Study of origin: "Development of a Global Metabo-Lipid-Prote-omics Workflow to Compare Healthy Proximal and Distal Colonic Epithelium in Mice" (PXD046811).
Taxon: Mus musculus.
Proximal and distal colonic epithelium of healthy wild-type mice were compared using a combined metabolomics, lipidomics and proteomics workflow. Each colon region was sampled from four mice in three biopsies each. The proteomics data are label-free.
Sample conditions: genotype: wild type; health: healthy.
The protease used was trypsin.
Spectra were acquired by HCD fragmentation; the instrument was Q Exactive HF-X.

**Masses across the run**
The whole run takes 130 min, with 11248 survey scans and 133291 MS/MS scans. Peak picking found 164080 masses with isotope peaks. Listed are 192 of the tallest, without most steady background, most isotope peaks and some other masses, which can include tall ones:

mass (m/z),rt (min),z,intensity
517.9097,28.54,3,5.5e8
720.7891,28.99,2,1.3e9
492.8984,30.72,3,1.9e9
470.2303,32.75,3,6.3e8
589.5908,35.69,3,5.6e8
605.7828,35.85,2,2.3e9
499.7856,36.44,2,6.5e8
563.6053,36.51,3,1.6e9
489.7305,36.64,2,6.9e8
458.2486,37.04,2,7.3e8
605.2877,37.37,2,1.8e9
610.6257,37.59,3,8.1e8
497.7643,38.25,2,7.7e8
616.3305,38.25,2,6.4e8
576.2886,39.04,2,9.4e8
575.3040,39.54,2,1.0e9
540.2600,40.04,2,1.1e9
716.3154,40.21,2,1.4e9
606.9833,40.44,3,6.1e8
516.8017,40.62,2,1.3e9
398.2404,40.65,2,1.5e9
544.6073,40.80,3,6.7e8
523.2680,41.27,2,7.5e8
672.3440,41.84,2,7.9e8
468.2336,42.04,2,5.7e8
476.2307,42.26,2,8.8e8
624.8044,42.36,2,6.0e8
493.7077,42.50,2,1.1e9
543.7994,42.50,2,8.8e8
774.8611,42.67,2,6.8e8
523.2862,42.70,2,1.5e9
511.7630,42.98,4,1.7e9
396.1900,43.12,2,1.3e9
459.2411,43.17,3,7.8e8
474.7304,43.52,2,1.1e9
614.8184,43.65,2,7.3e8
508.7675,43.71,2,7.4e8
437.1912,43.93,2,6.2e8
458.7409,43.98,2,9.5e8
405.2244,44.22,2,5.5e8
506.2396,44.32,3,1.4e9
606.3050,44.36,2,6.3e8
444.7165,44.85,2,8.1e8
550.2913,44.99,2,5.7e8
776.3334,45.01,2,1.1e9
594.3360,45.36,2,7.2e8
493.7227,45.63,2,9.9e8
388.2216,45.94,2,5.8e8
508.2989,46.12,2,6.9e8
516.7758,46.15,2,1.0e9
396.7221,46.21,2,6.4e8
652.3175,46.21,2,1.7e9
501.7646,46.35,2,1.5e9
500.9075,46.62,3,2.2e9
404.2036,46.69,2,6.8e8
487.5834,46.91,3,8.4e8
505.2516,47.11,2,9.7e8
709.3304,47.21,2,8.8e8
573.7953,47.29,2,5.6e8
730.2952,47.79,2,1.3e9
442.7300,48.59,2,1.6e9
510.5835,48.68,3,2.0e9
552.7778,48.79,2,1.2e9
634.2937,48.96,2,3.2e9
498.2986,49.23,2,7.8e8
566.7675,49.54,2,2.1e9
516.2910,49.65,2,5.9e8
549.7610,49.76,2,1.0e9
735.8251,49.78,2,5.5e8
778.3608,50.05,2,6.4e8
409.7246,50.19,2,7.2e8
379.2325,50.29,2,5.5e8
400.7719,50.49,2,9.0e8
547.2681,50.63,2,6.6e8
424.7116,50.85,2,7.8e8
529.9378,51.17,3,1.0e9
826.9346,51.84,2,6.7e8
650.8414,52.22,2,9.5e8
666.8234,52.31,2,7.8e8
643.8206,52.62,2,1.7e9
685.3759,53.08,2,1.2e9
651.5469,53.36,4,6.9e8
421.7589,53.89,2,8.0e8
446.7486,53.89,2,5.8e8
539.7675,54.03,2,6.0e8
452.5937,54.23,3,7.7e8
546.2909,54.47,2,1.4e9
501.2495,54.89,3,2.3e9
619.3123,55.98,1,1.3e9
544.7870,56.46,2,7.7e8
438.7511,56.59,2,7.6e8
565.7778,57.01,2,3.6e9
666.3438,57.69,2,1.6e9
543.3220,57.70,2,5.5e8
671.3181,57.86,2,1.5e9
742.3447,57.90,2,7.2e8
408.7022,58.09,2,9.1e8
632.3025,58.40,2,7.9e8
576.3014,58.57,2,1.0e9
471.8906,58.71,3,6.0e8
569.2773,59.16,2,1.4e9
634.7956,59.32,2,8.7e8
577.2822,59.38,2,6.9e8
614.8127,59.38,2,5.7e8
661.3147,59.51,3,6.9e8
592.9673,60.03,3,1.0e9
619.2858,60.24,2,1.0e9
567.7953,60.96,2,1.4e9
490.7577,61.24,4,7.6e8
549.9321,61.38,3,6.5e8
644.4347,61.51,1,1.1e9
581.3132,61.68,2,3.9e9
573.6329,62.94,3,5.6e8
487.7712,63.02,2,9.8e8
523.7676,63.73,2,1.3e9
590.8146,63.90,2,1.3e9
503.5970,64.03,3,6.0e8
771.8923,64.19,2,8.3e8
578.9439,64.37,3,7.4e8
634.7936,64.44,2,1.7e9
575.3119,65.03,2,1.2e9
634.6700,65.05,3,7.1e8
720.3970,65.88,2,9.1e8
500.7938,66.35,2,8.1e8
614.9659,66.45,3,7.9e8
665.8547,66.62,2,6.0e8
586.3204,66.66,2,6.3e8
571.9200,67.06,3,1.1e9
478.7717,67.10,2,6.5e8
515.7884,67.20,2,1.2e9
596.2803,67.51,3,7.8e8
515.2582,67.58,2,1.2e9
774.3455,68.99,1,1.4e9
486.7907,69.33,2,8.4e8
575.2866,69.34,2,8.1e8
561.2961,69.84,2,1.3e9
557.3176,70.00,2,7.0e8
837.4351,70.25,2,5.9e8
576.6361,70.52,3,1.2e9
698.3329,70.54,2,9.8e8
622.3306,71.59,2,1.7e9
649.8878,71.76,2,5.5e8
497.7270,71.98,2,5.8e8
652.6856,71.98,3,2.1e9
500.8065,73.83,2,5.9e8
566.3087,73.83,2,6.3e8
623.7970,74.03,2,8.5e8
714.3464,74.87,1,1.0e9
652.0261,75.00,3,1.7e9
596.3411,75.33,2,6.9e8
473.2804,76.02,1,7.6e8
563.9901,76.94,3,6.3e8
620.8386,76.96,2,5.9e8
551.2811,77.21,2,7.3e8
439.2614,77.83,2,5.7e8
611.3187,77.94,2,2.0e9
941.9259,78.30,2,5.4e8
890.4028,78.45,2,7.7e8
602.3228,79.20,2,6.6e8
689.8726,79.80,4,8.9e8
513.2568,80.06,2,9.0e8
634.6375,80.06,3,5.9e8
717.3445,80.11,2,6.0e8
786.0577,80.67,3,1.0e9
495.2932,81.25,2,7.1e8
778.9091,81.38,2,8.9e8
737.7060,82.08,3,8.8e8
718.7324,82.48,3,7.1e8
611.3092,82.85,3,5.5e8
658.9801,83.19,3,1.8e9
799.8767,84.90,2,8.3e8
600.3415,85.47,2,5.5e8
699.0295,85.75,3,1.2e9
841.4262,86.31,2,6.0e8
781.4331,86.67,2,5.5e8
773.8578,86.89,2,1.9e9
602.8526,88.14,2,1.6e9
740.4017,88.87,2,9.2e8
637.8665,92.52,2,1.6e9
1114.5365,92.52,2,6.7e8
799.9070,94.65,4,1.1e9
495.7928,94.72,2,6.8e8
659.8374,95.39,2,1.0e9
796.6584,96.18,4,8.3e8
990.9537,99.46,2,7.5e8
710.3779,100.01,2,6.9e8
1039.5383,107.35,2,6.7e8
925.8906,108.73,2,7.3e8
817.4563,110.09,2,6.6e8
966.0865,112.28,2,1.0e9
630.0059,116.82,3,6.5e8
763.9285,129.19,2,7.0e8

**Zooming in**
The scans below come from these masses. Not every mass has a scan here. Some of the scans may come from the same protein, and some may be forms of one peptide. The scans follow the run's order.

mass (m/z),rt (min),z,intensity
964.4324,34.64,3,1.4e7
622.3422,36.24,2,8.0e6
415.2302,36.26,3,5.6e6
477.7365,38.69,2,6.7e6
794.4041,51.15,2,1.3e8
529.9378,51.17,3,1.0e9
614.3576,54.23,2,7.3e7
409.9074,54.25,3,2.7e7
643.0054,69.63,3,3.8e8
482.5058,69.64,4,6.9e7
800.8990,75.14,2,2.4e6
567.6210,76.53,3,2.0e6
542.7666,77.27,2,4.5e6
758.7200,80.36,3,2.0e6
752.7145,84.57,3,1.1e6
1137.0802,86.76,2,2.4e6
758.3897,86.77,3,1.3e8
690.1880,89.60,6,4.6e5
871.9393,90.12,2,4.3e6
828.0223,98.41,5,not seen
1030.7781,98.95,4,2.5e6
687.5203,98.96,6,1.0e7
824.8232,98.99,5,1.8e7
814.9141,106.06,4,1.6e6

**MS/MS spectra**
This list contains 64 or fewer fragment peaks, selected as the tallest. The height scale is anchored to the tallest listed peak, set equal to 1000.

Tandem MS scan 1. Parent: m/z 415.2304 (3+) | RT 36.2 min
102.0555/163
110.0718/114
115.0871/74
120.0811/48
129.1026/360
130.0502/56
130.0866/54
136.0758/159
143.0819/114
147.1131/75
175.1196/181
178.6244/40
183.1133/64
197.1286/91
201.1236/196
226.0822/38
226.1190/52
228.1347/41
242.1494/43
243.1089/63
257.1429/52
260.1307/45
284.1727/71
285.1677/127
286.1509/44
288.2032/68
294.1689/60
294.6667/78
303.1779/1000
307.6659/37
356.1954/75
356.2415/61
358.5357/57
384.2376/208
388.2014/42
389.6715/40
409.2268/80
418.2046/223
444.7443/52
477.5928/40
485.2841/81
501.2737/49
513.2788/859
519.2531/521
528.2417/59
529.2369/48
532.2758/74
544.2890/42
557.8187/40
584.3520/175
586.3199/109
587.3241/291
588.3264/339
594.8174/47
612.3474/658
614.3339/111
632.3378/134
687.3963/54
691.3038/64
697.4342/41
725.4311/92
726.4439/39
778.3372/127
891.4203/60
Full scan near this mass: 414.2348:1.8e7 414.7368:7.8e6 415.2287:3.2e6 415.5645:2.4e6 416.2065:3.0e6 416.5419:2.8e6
Top hit: RQVEVLTN(deam)QR
Posterior probability: 99%
Protein: Desmin (Des, P31001)
Peaks accounted for: 102.0555: immonium E, 175.1196: y1+, 228.1347: QV internal, 257.1429: b4++, 260.1307: y4++, 285.1677: b2+, 286.1509: y2-NH3+, 303.1779: y2+, 307.6659: y5-H2O++, 356.2415: a3+, 384.2376: b3+, 409.2268: precursor-H2O+++, 418.2046: y3+, 485.2841: a4+, 513.2788: b4+, 519.2531: y4+, 544.2890: y9++, 584.3520: a5+, 612.3474: b5+, 632.3378: y5+, 697.4342: a6+, 725.4311: b6+

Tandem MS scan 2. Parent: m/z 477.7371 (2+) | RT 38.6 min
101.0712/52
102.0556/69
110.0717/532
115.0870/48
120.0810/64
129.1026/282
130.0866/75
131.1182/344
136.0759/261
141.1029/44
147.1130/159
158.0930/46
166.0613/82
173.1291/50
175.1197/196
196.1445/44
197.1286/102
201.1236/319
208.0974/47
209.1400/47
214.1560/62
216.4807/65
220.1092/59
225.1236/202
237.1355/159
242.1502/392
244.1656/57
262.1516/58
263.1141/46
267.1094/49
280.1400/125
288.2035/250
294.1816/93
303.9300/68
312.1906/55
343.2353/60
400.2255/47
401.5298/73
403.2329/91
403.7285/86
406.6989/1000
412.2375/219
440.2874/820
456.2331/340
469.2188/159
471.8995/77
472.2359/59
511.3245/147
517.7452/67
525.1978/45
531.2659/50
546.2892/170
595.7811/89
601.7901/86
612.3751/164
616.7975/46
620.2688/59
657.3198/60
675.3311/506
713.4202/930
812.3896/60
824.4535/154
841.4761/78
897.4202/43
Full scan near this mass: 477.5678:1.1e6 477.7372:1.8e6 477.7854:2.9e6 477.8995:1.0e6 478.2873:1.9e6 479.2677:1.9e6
Top hit: (carb)-VHEEEIR
Posterior probability: 85%
Protein: Desmin (Des, P31001)
Peaks accounted for: 102.0556: immonium E, 110.0717: immonium H, 115.0870: a1+, 158.0930: y1-NH3+, 175.1197: y1+, 280.1400: b2+, 288.2035: y2+, 406.6989: y6++, 469.2188: precursor-NH3++, 525.1978: HEEE internal, 546.2892: y4+, 657.3198: y5-H2O+, 675.3311: y5+, 812.3896: y6+

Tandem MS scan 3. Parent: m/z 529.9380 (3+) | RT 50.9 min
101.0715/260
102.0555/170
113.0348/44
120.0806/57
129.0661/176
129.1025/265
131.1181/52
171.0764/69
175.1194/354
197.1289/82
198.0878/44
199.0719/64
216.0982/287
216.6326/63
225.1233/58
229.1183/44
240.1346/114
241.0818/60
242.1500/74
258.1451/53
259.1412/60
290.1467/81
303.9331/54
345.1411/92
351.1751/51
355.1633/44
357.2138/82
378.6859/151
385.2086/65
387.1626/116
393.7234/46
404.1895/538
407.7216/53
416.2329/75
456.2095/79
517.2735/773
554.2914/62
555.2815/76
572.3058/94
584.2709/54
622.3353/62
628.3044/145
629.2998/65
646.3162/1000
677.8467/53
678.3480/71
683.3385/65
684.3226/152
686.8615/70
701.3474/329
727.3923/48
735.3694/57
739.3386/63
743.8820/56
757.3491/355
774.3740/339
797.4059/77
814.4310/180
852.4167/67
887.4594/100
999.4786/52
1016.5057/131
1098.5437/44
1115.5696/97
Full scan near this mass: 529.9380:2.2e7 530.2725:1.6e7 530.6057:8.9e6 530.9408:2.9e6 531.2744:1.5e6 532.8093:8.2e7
Top hit: TNEKVELQELNDR
Posterior probability: 99%
Protein: Desmin (Des, P31001) (or a close relative)
Peaks accounted for: 101.0715: immonium Q, 102.0555: immonium E, 175.1194: y1+, 198.0878: b2-H2O+, 199.0719: b2-NH3+, 216.0982: b2+, 229.1183: VE internal, 240.1346: EK-H2O internal, 242.1500: LQ internal, 258.1451: EK internal, 259.1412: y4++, 290.1467: y2+, 345.1411: b3+, 351.1751: b6++, 357.2138: EKV internal, 378.6859: y6-H2O++, 387.1626: y3-NH3+, 404.1895: y3+, 407.7216: b7++, 456.2095: b4-NH3+, 517.2735: y4+, 554.2914: b5-H2O+, 555.2815: b5-NH3+, 572.3058: b5+, 622.3353: y10++, 628.3044: y5-H2O+, 646.3162: y5+, 677.8467: y11-H2O++, 678.3480: y11-NH3++, 683.3385: b6-H2O+, 684.3226: b6-NH3+, 686.8615: y11++, 701.3474: b6+, 735.3694: y12-NH3++, 743.8820: y12++, 757.3491: y6-NH3+, 774.3740: y6+, 797.4059: b7-NH3+, 814.4310: b7+, 887.4594: y7+, 999.4786: y8-NH3+, 1016.5057: y8+, 1098.5437: y9-NH3+, 1115.5696: y9+

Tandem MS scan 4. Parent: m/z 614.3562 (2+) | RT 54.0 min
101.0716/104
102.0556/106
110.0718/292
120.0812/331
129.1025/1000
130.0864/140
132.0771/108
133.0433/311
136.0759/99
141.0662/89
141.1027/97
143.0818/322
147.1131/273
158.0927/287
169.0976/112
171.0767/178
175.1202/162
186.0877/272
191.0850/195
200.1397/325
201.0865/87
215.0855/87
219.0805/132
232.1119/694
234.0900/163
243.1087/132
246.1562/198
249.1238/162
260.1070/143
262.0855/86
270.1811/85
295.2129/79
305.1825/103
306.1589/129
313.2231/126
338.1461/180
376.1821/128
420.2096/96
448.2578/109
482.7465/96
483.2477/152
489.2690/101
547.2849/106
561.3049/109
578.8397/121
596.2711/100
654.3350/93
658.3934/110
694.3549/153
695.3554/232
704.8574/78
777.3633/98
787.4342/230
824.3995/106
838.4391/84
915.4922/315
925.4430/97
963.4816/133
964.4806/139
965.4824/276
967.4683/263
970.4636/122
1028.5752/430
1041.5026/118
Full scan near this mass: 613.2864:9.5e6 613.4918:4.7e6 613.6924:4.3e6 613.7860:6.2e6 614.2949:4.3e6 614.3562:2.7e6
Top hit: AKLQEEIQLR
Posterior probability: 99%
Protein: Desmin (Des, P31001)
Peaks accounted for: 101.0716: immonium Q, 102.0556: immonium E, 158.0927: y1-NH3+, 175.1202: y1+, 200.1397: b2+, 295.2129: b3-H2O+, 313.2231: b3+, 578.8397: y9++, 658.3934: y5+, 787.4342: y6+, 915.4922: y7+, 1028.5752: y8+
Likely co-fragmented peptide: NAAGNFYINDK (2+), giving 147.1131: y1+, 186.0877: b2+, 376.1821: y3+, 489.2690: y4+, 970.4636: y8+, 1041.5026: y9+

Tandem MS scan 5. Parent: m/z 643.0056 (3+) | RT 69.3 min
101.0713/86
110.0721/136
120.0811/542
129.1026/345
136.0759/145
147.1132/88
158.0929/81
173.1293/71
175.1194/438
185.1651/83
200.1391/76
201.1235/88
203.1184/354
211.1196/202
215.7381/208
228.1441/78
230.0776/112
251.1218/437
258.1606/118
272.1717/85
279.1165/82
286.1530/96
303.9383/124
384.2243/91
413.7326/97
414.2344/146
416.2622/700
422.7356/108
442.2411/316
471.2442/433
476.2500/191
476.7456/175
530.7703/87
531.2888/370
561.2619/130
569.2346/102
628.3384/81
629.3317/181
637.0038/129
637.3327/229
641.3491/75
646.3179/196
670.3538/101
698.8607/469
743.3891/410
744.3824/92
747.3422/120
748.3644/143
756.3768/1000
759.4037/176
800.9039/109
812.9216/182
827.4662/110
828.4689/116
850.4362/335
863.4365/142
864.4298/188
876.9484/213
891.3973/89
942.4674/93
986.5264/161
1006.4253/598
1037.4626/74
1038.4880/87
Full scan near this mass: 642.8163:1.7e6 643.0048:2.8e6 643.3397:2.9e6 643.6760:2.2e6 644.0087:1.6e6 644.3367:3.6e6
Top hit: ARVDVERDNLIDDLQR
Posterior probability: 99%
Protein: Desmin (Des, P31001)
Peaks accounted for: 101.0713: immonium Q, 158.0929: y1-NH3+, 175.1194: y1+, 211.1196: b2-NH3+, 228.1441: b2+, 230.0776: DN internal, 286.1530: y2-NH3+, 413.7326: b7++, 416.2622: y3+, 442.2411: b4+, 471.2442: b8++, 531.2888: y4+, 629.3317: y10++, 637.0038: precursor-H2O+++, 637.3327: precursor-NH3+++, 641.3491: b11++, 646.3179: y5+, 670.3538: b6+, 698.8607: b12++, 743.3891: y12++, 756.3768: b13++, 759.4037: y6+, 800.9039: y13++, 812.9216: b14++, 850.4362: y14++, 876.9484: b15++, 986.5264: y8+, 1038.4880: b9-NH3+

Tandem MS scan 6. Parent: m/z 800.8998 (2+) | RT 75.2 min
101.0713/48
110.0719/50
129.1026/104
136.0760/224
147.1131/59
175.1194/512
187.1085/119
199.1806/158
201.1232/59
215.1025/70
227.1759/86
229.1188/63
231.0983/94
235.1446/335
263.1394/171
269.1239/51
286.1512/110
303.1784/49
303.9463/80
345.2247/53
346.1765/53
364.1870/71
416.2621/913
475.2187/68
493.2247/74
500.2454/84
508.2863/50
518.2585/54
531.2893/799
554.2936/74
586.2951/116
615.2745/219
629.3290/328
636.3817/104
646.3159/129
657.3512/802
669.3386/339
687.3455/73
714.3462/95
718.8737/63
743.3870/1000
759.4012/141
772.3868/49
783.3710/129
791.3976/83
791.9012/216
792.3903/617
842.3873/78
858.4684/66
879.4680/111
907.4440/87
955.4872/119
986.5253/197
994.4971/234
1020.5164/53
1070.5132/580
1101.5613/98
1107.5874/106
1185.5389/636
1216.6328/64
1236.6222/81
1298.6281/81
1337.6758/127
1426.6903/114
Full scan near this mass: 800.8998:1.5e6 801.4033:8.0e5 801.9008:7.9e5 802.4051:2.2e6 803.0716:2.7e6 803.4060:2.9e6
Compared with scan 5, this peptide measures about 326.21 Da lighter. The peaks in common include that scan's y1+, y3+, y4+, y5+, y6+, y8+, y10++ and y12++.
Top hit: DVERDNLIDDLQR
Posterior probability: 99%
Protein: Desmin (Des, P31001)
Peaks accounted for: 101.0713: immonium Q, 175.1194: y1+, 187.1085: a2+, 199.1806: LI-CO internal, 201.1232: VE-CO internal, 215.1025: b2+, 227.1759: LI internal, 229.1188: VE internal, 286.1512: y2-NH3+, 303.1784: y2+, 416.2621: y3+, 500.2454: b4+, 531.2893: y4+, 615.2745: b5+, 629.3290: y10++, 646.3159: y5+, 743.3870: y12++, 759.4012: y6+, 791.9012: precursor-H2O++, 792.3903: precursor-NH3++, 955.4872: b8+, 986.5253: y8+, 1070.5132: b9+, 1101.5613: y9+, 1185.5389: b10+, 1298.6281: b11+, 1426.6903: b12+

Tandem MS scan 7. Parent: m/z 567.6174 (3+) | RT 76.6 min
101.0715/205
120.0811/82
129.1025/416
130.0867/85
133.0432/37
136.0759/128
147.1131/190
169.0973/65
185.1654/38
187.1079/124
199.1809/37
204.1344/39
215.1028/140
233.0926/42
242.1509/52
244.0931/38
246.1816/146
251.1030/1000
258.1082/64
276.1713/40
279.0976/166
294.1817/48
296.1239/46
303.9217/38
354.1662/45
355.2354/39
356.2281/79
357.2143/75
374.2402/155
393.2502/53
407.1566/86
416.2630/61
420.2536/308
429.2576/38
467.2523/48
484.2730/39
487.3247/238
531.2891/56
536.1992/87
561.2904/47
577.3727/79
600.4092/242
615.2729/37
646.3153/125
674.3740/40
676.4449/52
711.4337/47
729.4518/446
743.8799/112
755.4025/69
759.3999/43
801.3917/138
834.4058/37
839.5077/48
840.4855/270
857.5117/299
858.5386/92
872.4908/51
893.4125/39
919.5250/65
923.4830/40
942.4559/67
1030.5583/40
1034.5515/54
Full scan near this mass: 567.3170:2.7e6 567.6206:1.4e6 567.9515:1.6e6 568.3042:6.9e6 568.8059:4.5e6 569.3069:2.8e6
Compared with scan 6, this peptide measures about 100.05 Da heavier. The peaks in common include that scan's y3+, y4+, y5+ and y6+.
Top hit: VDVERDN(deam)LIDDLQR
Posterior probability: 85%
Protein: Desmin (Des, P31001)
Peaks accounted for: 101.0715: immonium Q, 187.1079: a2+, 215.1028: b2+, 416.2630: y3+, 531.2891: y4+, 646.3153: y5+, 743.8799: y12++, 759.3999: y6+, 801.3917: y13++, 872.4908: y7+, 942.4559: b8+

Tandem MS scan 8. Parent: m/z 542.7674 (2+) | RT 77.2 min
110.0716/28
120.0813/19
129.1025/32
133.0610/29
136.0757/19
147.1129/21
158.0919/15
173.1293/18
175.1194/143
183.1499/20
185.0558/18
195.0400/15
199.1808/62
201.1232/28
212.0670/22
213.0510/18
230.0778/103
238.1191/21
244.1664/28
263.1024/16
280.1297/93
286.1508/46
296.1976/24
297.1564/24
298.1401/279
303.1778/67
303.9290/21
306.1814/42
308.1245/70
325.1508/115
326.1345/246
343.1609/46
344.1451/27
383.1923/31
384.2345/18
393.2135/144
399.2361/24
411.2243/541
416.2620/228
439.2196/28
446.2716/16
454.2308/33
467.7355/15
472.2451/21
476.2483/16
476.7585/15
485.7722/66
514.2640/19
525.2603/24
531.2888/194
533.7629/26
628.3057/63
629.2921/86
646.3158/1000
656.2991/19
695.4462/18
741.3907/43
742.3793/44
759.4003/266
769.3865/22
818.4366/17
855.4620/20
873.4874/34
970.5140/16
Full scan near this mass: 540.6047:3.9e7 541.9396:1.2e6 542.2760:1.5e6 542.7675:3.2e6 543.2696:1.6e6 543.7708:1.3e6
Top hit: no confident match

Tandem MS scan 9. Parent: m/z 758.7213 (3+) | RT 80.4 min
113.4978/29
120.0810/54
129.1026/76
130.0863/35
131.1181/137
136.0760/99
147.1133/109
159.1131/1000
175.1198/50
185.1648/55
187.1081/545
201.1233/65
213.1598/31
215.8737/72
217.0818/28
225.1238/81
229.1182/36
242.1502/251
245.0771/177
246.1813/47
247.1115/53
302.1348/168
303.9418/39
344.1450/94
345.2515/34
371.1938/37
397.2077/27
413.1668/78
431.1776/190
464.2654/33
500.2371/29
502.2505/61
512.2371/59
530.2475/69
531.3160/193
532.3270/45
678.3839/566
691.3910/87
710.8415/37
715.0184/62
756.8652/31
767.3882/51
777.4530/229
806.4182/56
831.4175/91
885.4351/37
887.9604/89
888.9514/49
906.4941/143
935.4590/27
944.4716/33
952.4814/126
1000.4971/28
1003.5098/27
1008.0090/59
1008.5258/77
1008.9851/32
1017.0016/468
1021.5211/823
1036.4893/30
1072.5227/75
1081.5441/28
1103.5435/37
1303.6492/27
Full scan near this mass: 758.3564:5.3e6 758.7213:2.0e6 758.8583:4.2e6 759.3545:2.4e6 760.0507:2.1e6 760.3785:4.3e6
Top hit: LQEEIQLREEAEN(deam)NLAAFR
Posterior probability: 95%
Protein: Desmin (Des, P31001)
Peaks accounted for: 120.0810: immonium F, 175.1198: y1+, 225.1238: b2-NH3+, 242.1502: b2+, 371.1938: b3+, 464.2654: y4+, 500.2371: b4+, 691.3910: y6+, 710.8415: y12++, 767.3882: y13++, 806.4182: y7+, 831.4175: y14++, 887.9604: y15++, 935.4590: y8+, 952.4814: y16++, 1017.0016: y17++, 1072.5227: y18-NH3++

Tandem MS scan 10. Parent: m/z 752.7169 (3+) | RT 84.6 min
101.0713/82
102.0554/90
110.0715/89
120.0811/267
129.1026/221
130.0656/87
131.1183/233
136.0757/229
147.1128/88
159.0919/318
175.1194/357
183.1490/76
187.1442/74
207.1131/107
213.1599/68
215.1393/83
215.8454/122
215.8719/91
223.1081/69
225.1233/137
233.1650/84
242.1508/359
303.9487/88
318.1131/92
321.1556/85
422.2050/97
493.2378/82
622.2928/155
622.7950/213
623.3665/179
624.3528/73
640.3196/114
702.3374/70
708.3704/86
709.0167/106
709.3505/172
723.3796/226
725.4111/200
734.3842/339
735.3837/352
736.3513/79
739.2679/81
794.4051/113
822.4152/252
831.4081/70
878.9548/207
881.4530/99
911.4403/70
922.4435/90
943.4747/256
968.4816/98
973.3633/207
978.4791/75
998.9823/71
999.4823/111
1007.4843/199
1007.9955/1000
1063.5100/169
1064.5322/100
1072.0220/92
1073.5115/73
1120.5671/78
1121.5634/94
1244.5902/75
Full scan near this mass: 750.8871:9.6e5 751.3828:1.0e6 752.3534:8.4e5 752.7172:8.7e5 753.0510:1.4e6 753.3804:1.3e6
Top hit: LQEEIQLREEAEN(-nh3)NLAAFR
Posterior probability: 15%
Other possibilities: LQEEIQLREEAENN(-nh3)LAAFR (confidence 15%); LQEEIQ(-nh3)LREEAENNLAAFR (confidence 10%)
Protein: Desmin (Des, P31001), if the peptide is right
Peaks accounted for (best match): 101.0713: immonium Q, 102.0554: immonium E, 120.0811: immonium F, 175.1194: y1+, 225.1233: b2-NH3+, 242.1508: b2+, 822.4152: y14++, 878.9548: y15++, 943.4747: y16++, 998.9823: y17-H2O++, 999.4823: y17-NH3++, 1007.9955: y17++, 1063.5100: y18-NH3++, 1072.0220: y18++

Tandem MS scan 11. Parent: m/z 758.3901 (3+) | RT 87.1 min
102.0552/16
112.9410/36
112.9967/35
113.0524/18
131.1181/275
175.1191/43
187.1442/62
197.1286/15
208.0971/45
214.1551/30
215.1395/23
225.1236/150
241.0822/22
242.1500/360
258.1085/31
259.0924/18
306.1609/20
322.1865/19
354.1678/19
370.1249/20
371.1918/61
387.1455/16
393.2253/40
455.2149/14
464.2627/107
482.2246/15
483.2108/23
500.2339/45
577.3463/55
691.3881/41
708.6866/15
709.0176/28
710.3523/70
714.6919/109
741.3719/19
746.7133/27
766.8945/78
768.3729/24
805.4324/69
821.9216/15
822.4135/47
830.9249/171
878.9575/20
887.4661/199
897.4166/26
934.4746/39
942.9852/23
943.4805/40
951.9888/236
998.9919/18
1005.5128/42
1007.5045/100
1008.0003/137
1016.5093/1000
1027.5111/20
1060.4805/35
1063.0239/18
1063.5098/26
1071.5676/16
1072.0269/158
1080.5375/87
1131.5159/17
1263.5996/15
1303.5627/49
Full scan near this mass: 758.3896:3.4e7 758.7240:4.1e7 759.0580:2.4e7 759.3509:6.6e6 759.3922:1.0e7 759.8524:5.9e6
Against scan 9, the neutral mass is about 0.99 Da lighter. Recurring here: that scan's b2+, b3+, b4+, y1+, y4+ and y6+. Moved by the same mass, divided by the ion's charge: scan 9's y7+ to 805.4324, y8+ to 934.4746, y12++ to 710.3523, y13++ to 766.8945, y14++ to 830.9249.
Top hit: LQEEIQLREEAENNLAAFR
Posterior probability: 99%
Protein: Desmin (Des, P31001)
Peaks accounted for: 102.0552: immonium E, 175.1191: y1+, 214.1551: a2+, 225.1236: b2-NH3+, 241.0822: EE-H2O internal, 242.1500: b2+, 258.1085: QE internal, 259.0924: EE internal, 322.1865: y2+, 354.1678: b3-NH3+, 371.1918: b3+, 393.2253: y3+, 464.2627: y4+, 482.2246: b4-H2O+, 483.2108: b4-NH3+, 500.2339: b4+, 577.3463: y5+, 691.3881: y6+, 710.3523: y12++, 741.3719: b6+, 766.8945: y13++, 805.4324: y7+, 821.9216: y14-H2O++, 822.4135: y14-NH3++, 830.9249: y14++, 878.9575: y15-NH3++, 887.4661: y15++, 934.4746: y8+, 942.9852: y16-H2O++, 943.4805: y16-NH3++, 951.9888: y16++, 1005.5128: y9+, 1007.5045: y17-H2O++, 1008.0003: y17-NH3++, 1016.5093: y17++, 1072.0269: y18-NH3++, 1080.5375: y18++, 1263.5996: y11+
Likely co-fragmented peptide: TLGDAYEFTVDMR (2+), giving 215.1395: b2+, 306.1609: y2+, 768.3729: y6+, 897.4166: y7+, 1060.4805: y8+, 1131.5159: y9+, 1303.5627: y11+

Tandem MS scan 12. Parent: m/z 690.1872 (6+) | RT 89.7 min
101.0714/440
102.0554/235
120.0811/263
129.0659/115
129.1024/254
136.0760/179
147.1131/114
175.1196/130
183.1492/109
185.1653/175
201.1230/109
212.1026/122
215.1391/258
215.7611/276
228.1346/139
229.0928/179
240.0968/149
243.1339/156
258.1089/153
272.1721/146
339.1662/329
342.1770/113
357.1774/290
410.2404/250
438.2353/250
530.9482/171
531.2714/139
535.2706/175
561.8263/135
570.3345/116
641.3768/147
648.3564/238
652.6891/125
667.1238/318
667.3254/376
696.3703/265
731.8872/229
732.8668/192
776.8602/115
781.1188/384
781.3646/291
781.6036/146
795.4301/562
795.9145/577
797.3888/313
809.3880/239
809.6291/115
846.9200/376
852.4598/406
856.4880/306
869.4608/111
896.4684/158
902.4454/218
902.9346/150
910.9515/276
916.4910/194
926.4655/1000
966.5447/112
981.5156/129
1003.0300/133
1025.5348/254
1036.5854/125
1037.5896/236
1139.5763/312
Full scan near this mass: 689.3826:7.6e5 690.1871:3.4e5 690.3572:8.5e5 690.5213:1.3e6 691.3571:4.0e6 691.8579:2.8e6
Top hit: KVHEEEIRELQAQLQEQQVQVEMDM(ox)SKPDLTAALR
Posterior probability: 55%
Other possibilities: KVHEEEIRELQAQLQEQQVQVEM(ox)DMSKPDLTAALR (confidence 35%)
Protein: Desmin (Des, P31001)
Peaks accounted for (best match): 101.0714: immonium Q, 102.0554: immonium E, 175.1196: y1+, 339.1662: QVE-H2O internal, 357.1774: QVE internal, 530.9482: b13+++, 696.3703: b11++, 731.8872: b12++, 732.8668: y13++, 795.9145: b13++, 797.3888: y14++, 846.9200: y15++, 852.4598: b14++, 856.4880: y8+, 902.4454: y16-NH3++, 910.9515: y16++, 916.4910: b15++

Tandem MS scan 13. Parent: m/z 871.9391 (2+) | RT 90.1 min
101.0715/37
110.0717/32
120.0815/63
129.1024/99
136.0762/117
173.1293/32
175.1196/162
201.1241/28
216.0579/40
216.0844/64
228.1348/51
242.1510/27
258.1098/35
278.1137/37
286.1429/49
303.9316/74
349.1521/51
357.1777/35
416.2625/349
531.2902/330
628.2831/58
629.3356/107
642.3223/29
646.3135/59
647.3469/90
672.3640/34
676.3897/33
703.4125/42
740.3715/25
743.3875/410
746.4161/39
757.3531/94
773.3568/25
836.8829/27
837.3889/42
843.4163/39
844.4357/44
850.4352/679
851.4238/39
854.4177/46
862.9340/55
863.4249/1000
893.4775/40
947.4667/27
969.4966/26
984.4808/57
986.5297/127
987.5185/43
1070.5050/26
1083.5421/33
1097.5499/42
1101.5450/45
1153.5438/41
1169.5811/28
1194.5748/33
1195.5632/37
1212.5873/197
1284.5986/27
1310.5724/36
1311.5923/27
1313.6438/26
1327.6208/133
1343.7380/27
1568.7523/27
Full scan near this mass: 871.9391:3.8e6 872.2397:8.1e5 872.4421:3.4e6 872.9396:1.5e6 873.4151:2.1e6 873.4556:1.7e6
Relative to scan 7, the neutral mass is about 42.03 Da heavier. Shared peaks include scan 7's y3+, y4+ and y5+. Shifted by that mass: that scan's b8+ to 984.4808.
Top hit: (carb)-VDVERDNLIDDLQR
Posterior probability: 80%
Protein: Desmin (Des, P31001), if the peptide is right
Peaks accounted for: 101.0715: immonium Q, 175.1196: y1+, 228.1348: NL internal, 242.1510: LQ internal, 258.1098: b2+, 357.1777: b3+, 416.2625: y3+, 531.2902: y4+, 629.3356: y10++, 642.3223: b5+, 646.3135: y5+, 743.3875: y12++, 757.3531: b6+, 862.9340: precursor-H2O++, 863.4249: precursor-NH3++, 969.4966: y8-NH3+, 984.4808: b8+, 986.5297: y8+, 1083.5421: y9-H2O+, 1097.5499: b9+, 1101.5450: y9+, 1194.5748: b10-H2O+, 1195.5632: b10-NH3+, 1212.5873: b10+, 1310.5724: b11-NH3+, 1327.6208: b11+, 1568.7523: b13+

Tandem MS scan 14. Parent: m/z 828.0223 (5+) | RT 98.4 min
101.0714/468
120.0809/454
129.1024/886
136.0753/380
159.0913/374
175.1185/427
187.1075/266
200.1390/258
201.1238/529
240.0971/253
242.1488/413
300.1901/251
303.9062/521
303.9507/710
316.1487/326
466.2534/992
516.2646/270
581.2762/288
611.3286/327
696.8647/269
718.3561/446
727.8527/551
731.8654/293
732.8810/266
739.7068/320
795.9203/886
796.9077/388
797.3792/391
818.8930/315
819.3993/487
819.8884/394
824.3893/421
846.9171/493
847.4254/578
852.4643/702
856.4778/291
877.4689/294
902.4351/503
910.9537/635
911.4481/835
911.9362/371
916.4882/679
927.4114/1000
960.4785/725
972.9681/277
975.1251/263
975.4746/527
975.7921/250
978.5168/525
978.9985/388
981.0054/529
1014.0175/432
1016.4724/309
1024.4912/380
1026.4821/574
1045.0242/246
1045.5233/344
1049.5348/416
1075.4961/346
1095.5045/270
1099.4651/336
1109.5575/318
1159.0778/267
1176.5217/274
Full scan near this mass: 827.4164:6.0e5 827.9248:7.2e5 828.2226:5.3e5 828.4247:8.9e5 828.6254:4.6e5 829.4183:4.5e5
Top hit: KVHEEEIRELQAQLQEQQVQVEMDM(ox)SKPDLTAALR
Posterior probability: 45%
Other possibilities: KVHEEEIRELQAQLQEQQVQVEM(ox)DMSKPDLTAALR (confidence 40%)
Protein: Desmin (Des, P31001)
Peaks accounted for (best match): 101.0714: immonium Q, 175.1185: y1+, 611.3286: b15+++, 739.7068: b18+++, 795.9203: b13++, 797.3792: y14++, 846.9171: y15++, 847.4254: b7-H2O+, 852.4643: b14++, 856.4778: y8+, 902.4351: y16-NH3++, 910.9537: y16++, 911.4481: y16++ M+1, 916.4882: b15++, 960.4785: y17++, 981.0054: b16++, 1024.4912: y18++, 1045.0242: b17++, 1045.5233: b17++ M+1
Likely co-fragmented peptide: SIVTDLVSQMDPHGR (2+), giving 201.1238: b2+, 300.1901: b3+, 466.2534: y4+, 516.2646: b5+, 581.2762: y5+, 927.4114: y8+, 1026.4821: y9+

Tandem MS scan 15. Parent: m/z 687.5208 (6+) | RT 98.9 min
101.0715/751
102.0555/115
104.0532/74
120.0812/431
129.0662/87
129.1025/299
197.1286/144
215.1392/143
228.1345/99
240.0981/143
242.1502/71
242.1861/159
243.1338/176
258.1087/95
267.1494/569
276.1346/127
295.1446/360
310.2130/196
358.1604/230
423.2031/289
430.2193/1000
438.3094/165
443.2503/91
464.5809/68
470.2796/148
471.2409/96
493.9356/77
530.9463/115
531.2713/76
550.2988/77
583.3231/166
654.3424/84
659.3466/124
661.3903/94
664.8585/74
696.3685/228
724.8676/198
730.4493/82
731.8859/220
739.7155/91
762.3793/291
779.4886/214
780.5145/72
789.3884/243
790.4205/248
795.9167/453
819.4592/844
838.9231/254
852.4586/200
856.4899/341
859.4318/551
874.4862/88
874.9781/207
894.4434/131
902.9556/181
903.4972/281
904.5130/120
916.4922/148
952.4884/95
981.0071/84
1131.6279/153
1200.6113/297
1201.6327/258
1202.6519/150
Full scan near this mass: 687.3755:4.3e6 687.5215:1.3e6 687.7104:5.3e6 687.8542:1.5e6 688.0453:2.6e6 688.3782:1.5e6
Top hit: KVHEEEIRELQAQLQEQQVQVEMDMSKPDLTAALR
Posterior probability: 90%
Protein: Desmin (Des, P31001)
Peaks accounted for: 101.0715: immonium Q, 102.0555: immonium E, 104.0532: immonium M, 464.5809: b11+++, 530.9463: b13+++, 654.3424: b16+++, 659.3466: y12++, 696.3685: b11++, 724.8676: y13++, 731.8859: b12++, 739.7155: b18+++, 789.3884: y14++, 795.9167: b13++, 838.9231: y15++, 852.4586: b14++, 856.4899: y8+, 894.4434: y16-NH3++, 902.9556: y16++, 916.4922: b15++, 952.4884: y17++, 981.0071: b16++, 1202.6519: y11+
Likely co-fragmented peptide: FFQPVLKPMLPPDAFQGK (3+), giving 295.1446: b2+, 423.2031: b3+, 550.2988: y5+, 762.3793: y7+, 859.4318: y8+, 1200.6113: y11+

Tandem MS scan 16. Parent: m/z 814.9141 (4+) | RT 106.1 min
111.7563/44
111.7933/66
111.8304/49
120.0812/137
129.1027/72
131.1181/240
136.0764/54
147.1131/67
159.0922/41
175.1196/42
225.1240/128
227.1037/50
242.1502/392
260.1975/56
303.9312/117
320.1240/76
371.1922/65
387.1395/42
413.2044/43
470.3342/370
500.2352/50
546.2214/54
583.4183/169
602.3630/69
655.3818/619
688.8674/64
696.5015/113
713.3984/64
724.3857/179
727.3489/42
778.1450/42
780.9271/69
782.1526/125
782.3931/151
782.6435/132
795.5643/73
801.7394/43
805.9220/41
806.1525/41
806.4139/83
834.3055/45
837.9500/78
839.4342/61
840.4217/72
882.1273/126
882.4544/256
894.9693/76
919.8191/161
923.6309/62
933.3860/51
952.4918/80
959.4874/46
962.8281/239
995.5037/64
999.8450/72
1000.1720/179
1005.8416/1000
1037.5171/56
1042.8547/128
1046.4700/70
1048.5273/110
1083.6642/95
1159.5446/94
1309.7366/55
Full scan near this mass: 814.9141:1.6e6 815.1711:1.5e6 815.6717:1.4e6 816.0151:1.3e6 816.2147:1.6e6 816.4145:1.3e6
Relative to scan 11, the neutral mass is about 983.48 Da heavier. The peaks in common include that scan's b2+, b3+, b4+ and y1+.
Top hit: LQEEIQLREEAENNLAAFRADVDAATLAR
Posterior probability: 90%
Protein: Desmin (Des, P31001)
Peaks accounted for: 120.0812: immonium F, 175.1196: y1+, 225.1240: b2-NH3+, 242.1502: b2+, 371.1922: b3+, 500.2352: b4+, 602.3630: y6+, 688.8674: y13++, 724.3857: y14++, 780.9271: y15++, 801.7394: y22+++, 837.9500: y16++, 839.4342: y23+++, 882.1273: y24+++, 882.4544: y24+++ M+1, 894.9693: y17++, 919.8191: y25+++, 959.4874: y18++, 962.8281: y26+++, 1005.8416: y27+++, 1048.5273: y28+++
Likely co-fragmented peptide: FGDPEC(cam)QVILPLLK (2+), giving 147.1131: y1+, 260.1975: y2+, 320.1240: b3+, 470.3342: y4+, 546.2214: b5+, 583.4183: y5+, 696.5015: y6+, 834.3055: b7+, 923.6309: y8+, 1083.6642: y9+, 1159.5446: b10+

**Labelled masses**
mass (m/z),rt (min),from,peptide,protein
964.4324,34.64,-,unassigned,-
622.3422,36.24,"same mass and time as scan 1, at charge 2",RQVEVLTN(deam)QR,Des
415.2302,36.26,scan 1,RQVEVLTN(deam)QR,Des
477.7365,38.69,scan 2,(carb)-VHEEEIR,Des
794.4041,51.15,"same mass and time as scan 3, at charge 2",TNEKVELQELNDR,Des (or a close relative)
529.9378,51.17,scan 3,TNEKVELQELNDR,Des (or a close relative)
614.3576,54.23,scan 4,AKLQEEIQLR,Des
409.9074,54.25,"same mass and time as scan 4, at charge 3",AKLQEEIQLR,Des
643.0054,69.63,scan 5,ARVDVERDNLIDDLQR,Des
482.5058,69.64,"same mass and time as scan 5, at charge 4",ARVDVERDNLIDDLQR,Des
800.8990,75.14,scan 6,DVERDNLIDDLQR,Des
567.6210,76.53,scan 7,VDVERDN(deam)LIDDLQR,Des
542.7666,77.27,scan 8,unassigned,-
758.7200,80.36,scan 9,LQEEIQLREEAEN(deam)NLAAFR,Des
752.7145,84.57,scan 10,LQEEIQLREEAEN(-nh3)NLAAFR (only a guess),"Des, if the peptide is right"
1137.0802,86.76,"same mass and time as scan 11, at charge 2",LQEEIQLREEAENNLAAFR,Des
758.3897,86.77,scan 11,LQEEIQLREEAENNLAAFR,Des
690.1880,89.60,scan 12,KVHEEEIRELQAQLQEQQVQVEMDM(ox)SKPDLTAALR (site uncertain),Des
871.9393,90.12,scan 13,(carb)-VDVERDNLIDDLQR (uncertain),"Des, if the peptide is right"
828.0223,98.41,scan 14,KVHEEEIRELQAQLQEQQVQVEMDM(ox)SKPDLTAALR (site uncertain),Des
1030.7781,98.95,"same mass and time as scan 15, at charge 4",KVHEEEIRELQAQLQEQQVQVEMDMSKPDLTAALR,Des
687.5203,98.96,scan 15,KVHEEEIRELQAQLQEQQVQVEMDMSKPDLTAALR,Des
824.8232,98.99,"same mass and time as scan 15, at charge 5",KVHEEEIRELQAQLQEQQVQVEMDMSKPDLTAALR,Des
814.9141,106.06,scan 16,LQEEIQLREEAENNLAAFRADVDAATLAR,Des

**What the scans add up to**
- Scans 1, 2, 3, 4, 5, 6, 7, 9, 11, 12, 14, 15 and 16: 10 peptides of Desmin (Des, P31001). These scans cover residues 105-117, 163-188, 191-221 and 240-274 of its 469 residues. 1 of the peptides could also come from a close relative. Scans 10 and 13 may belong here too.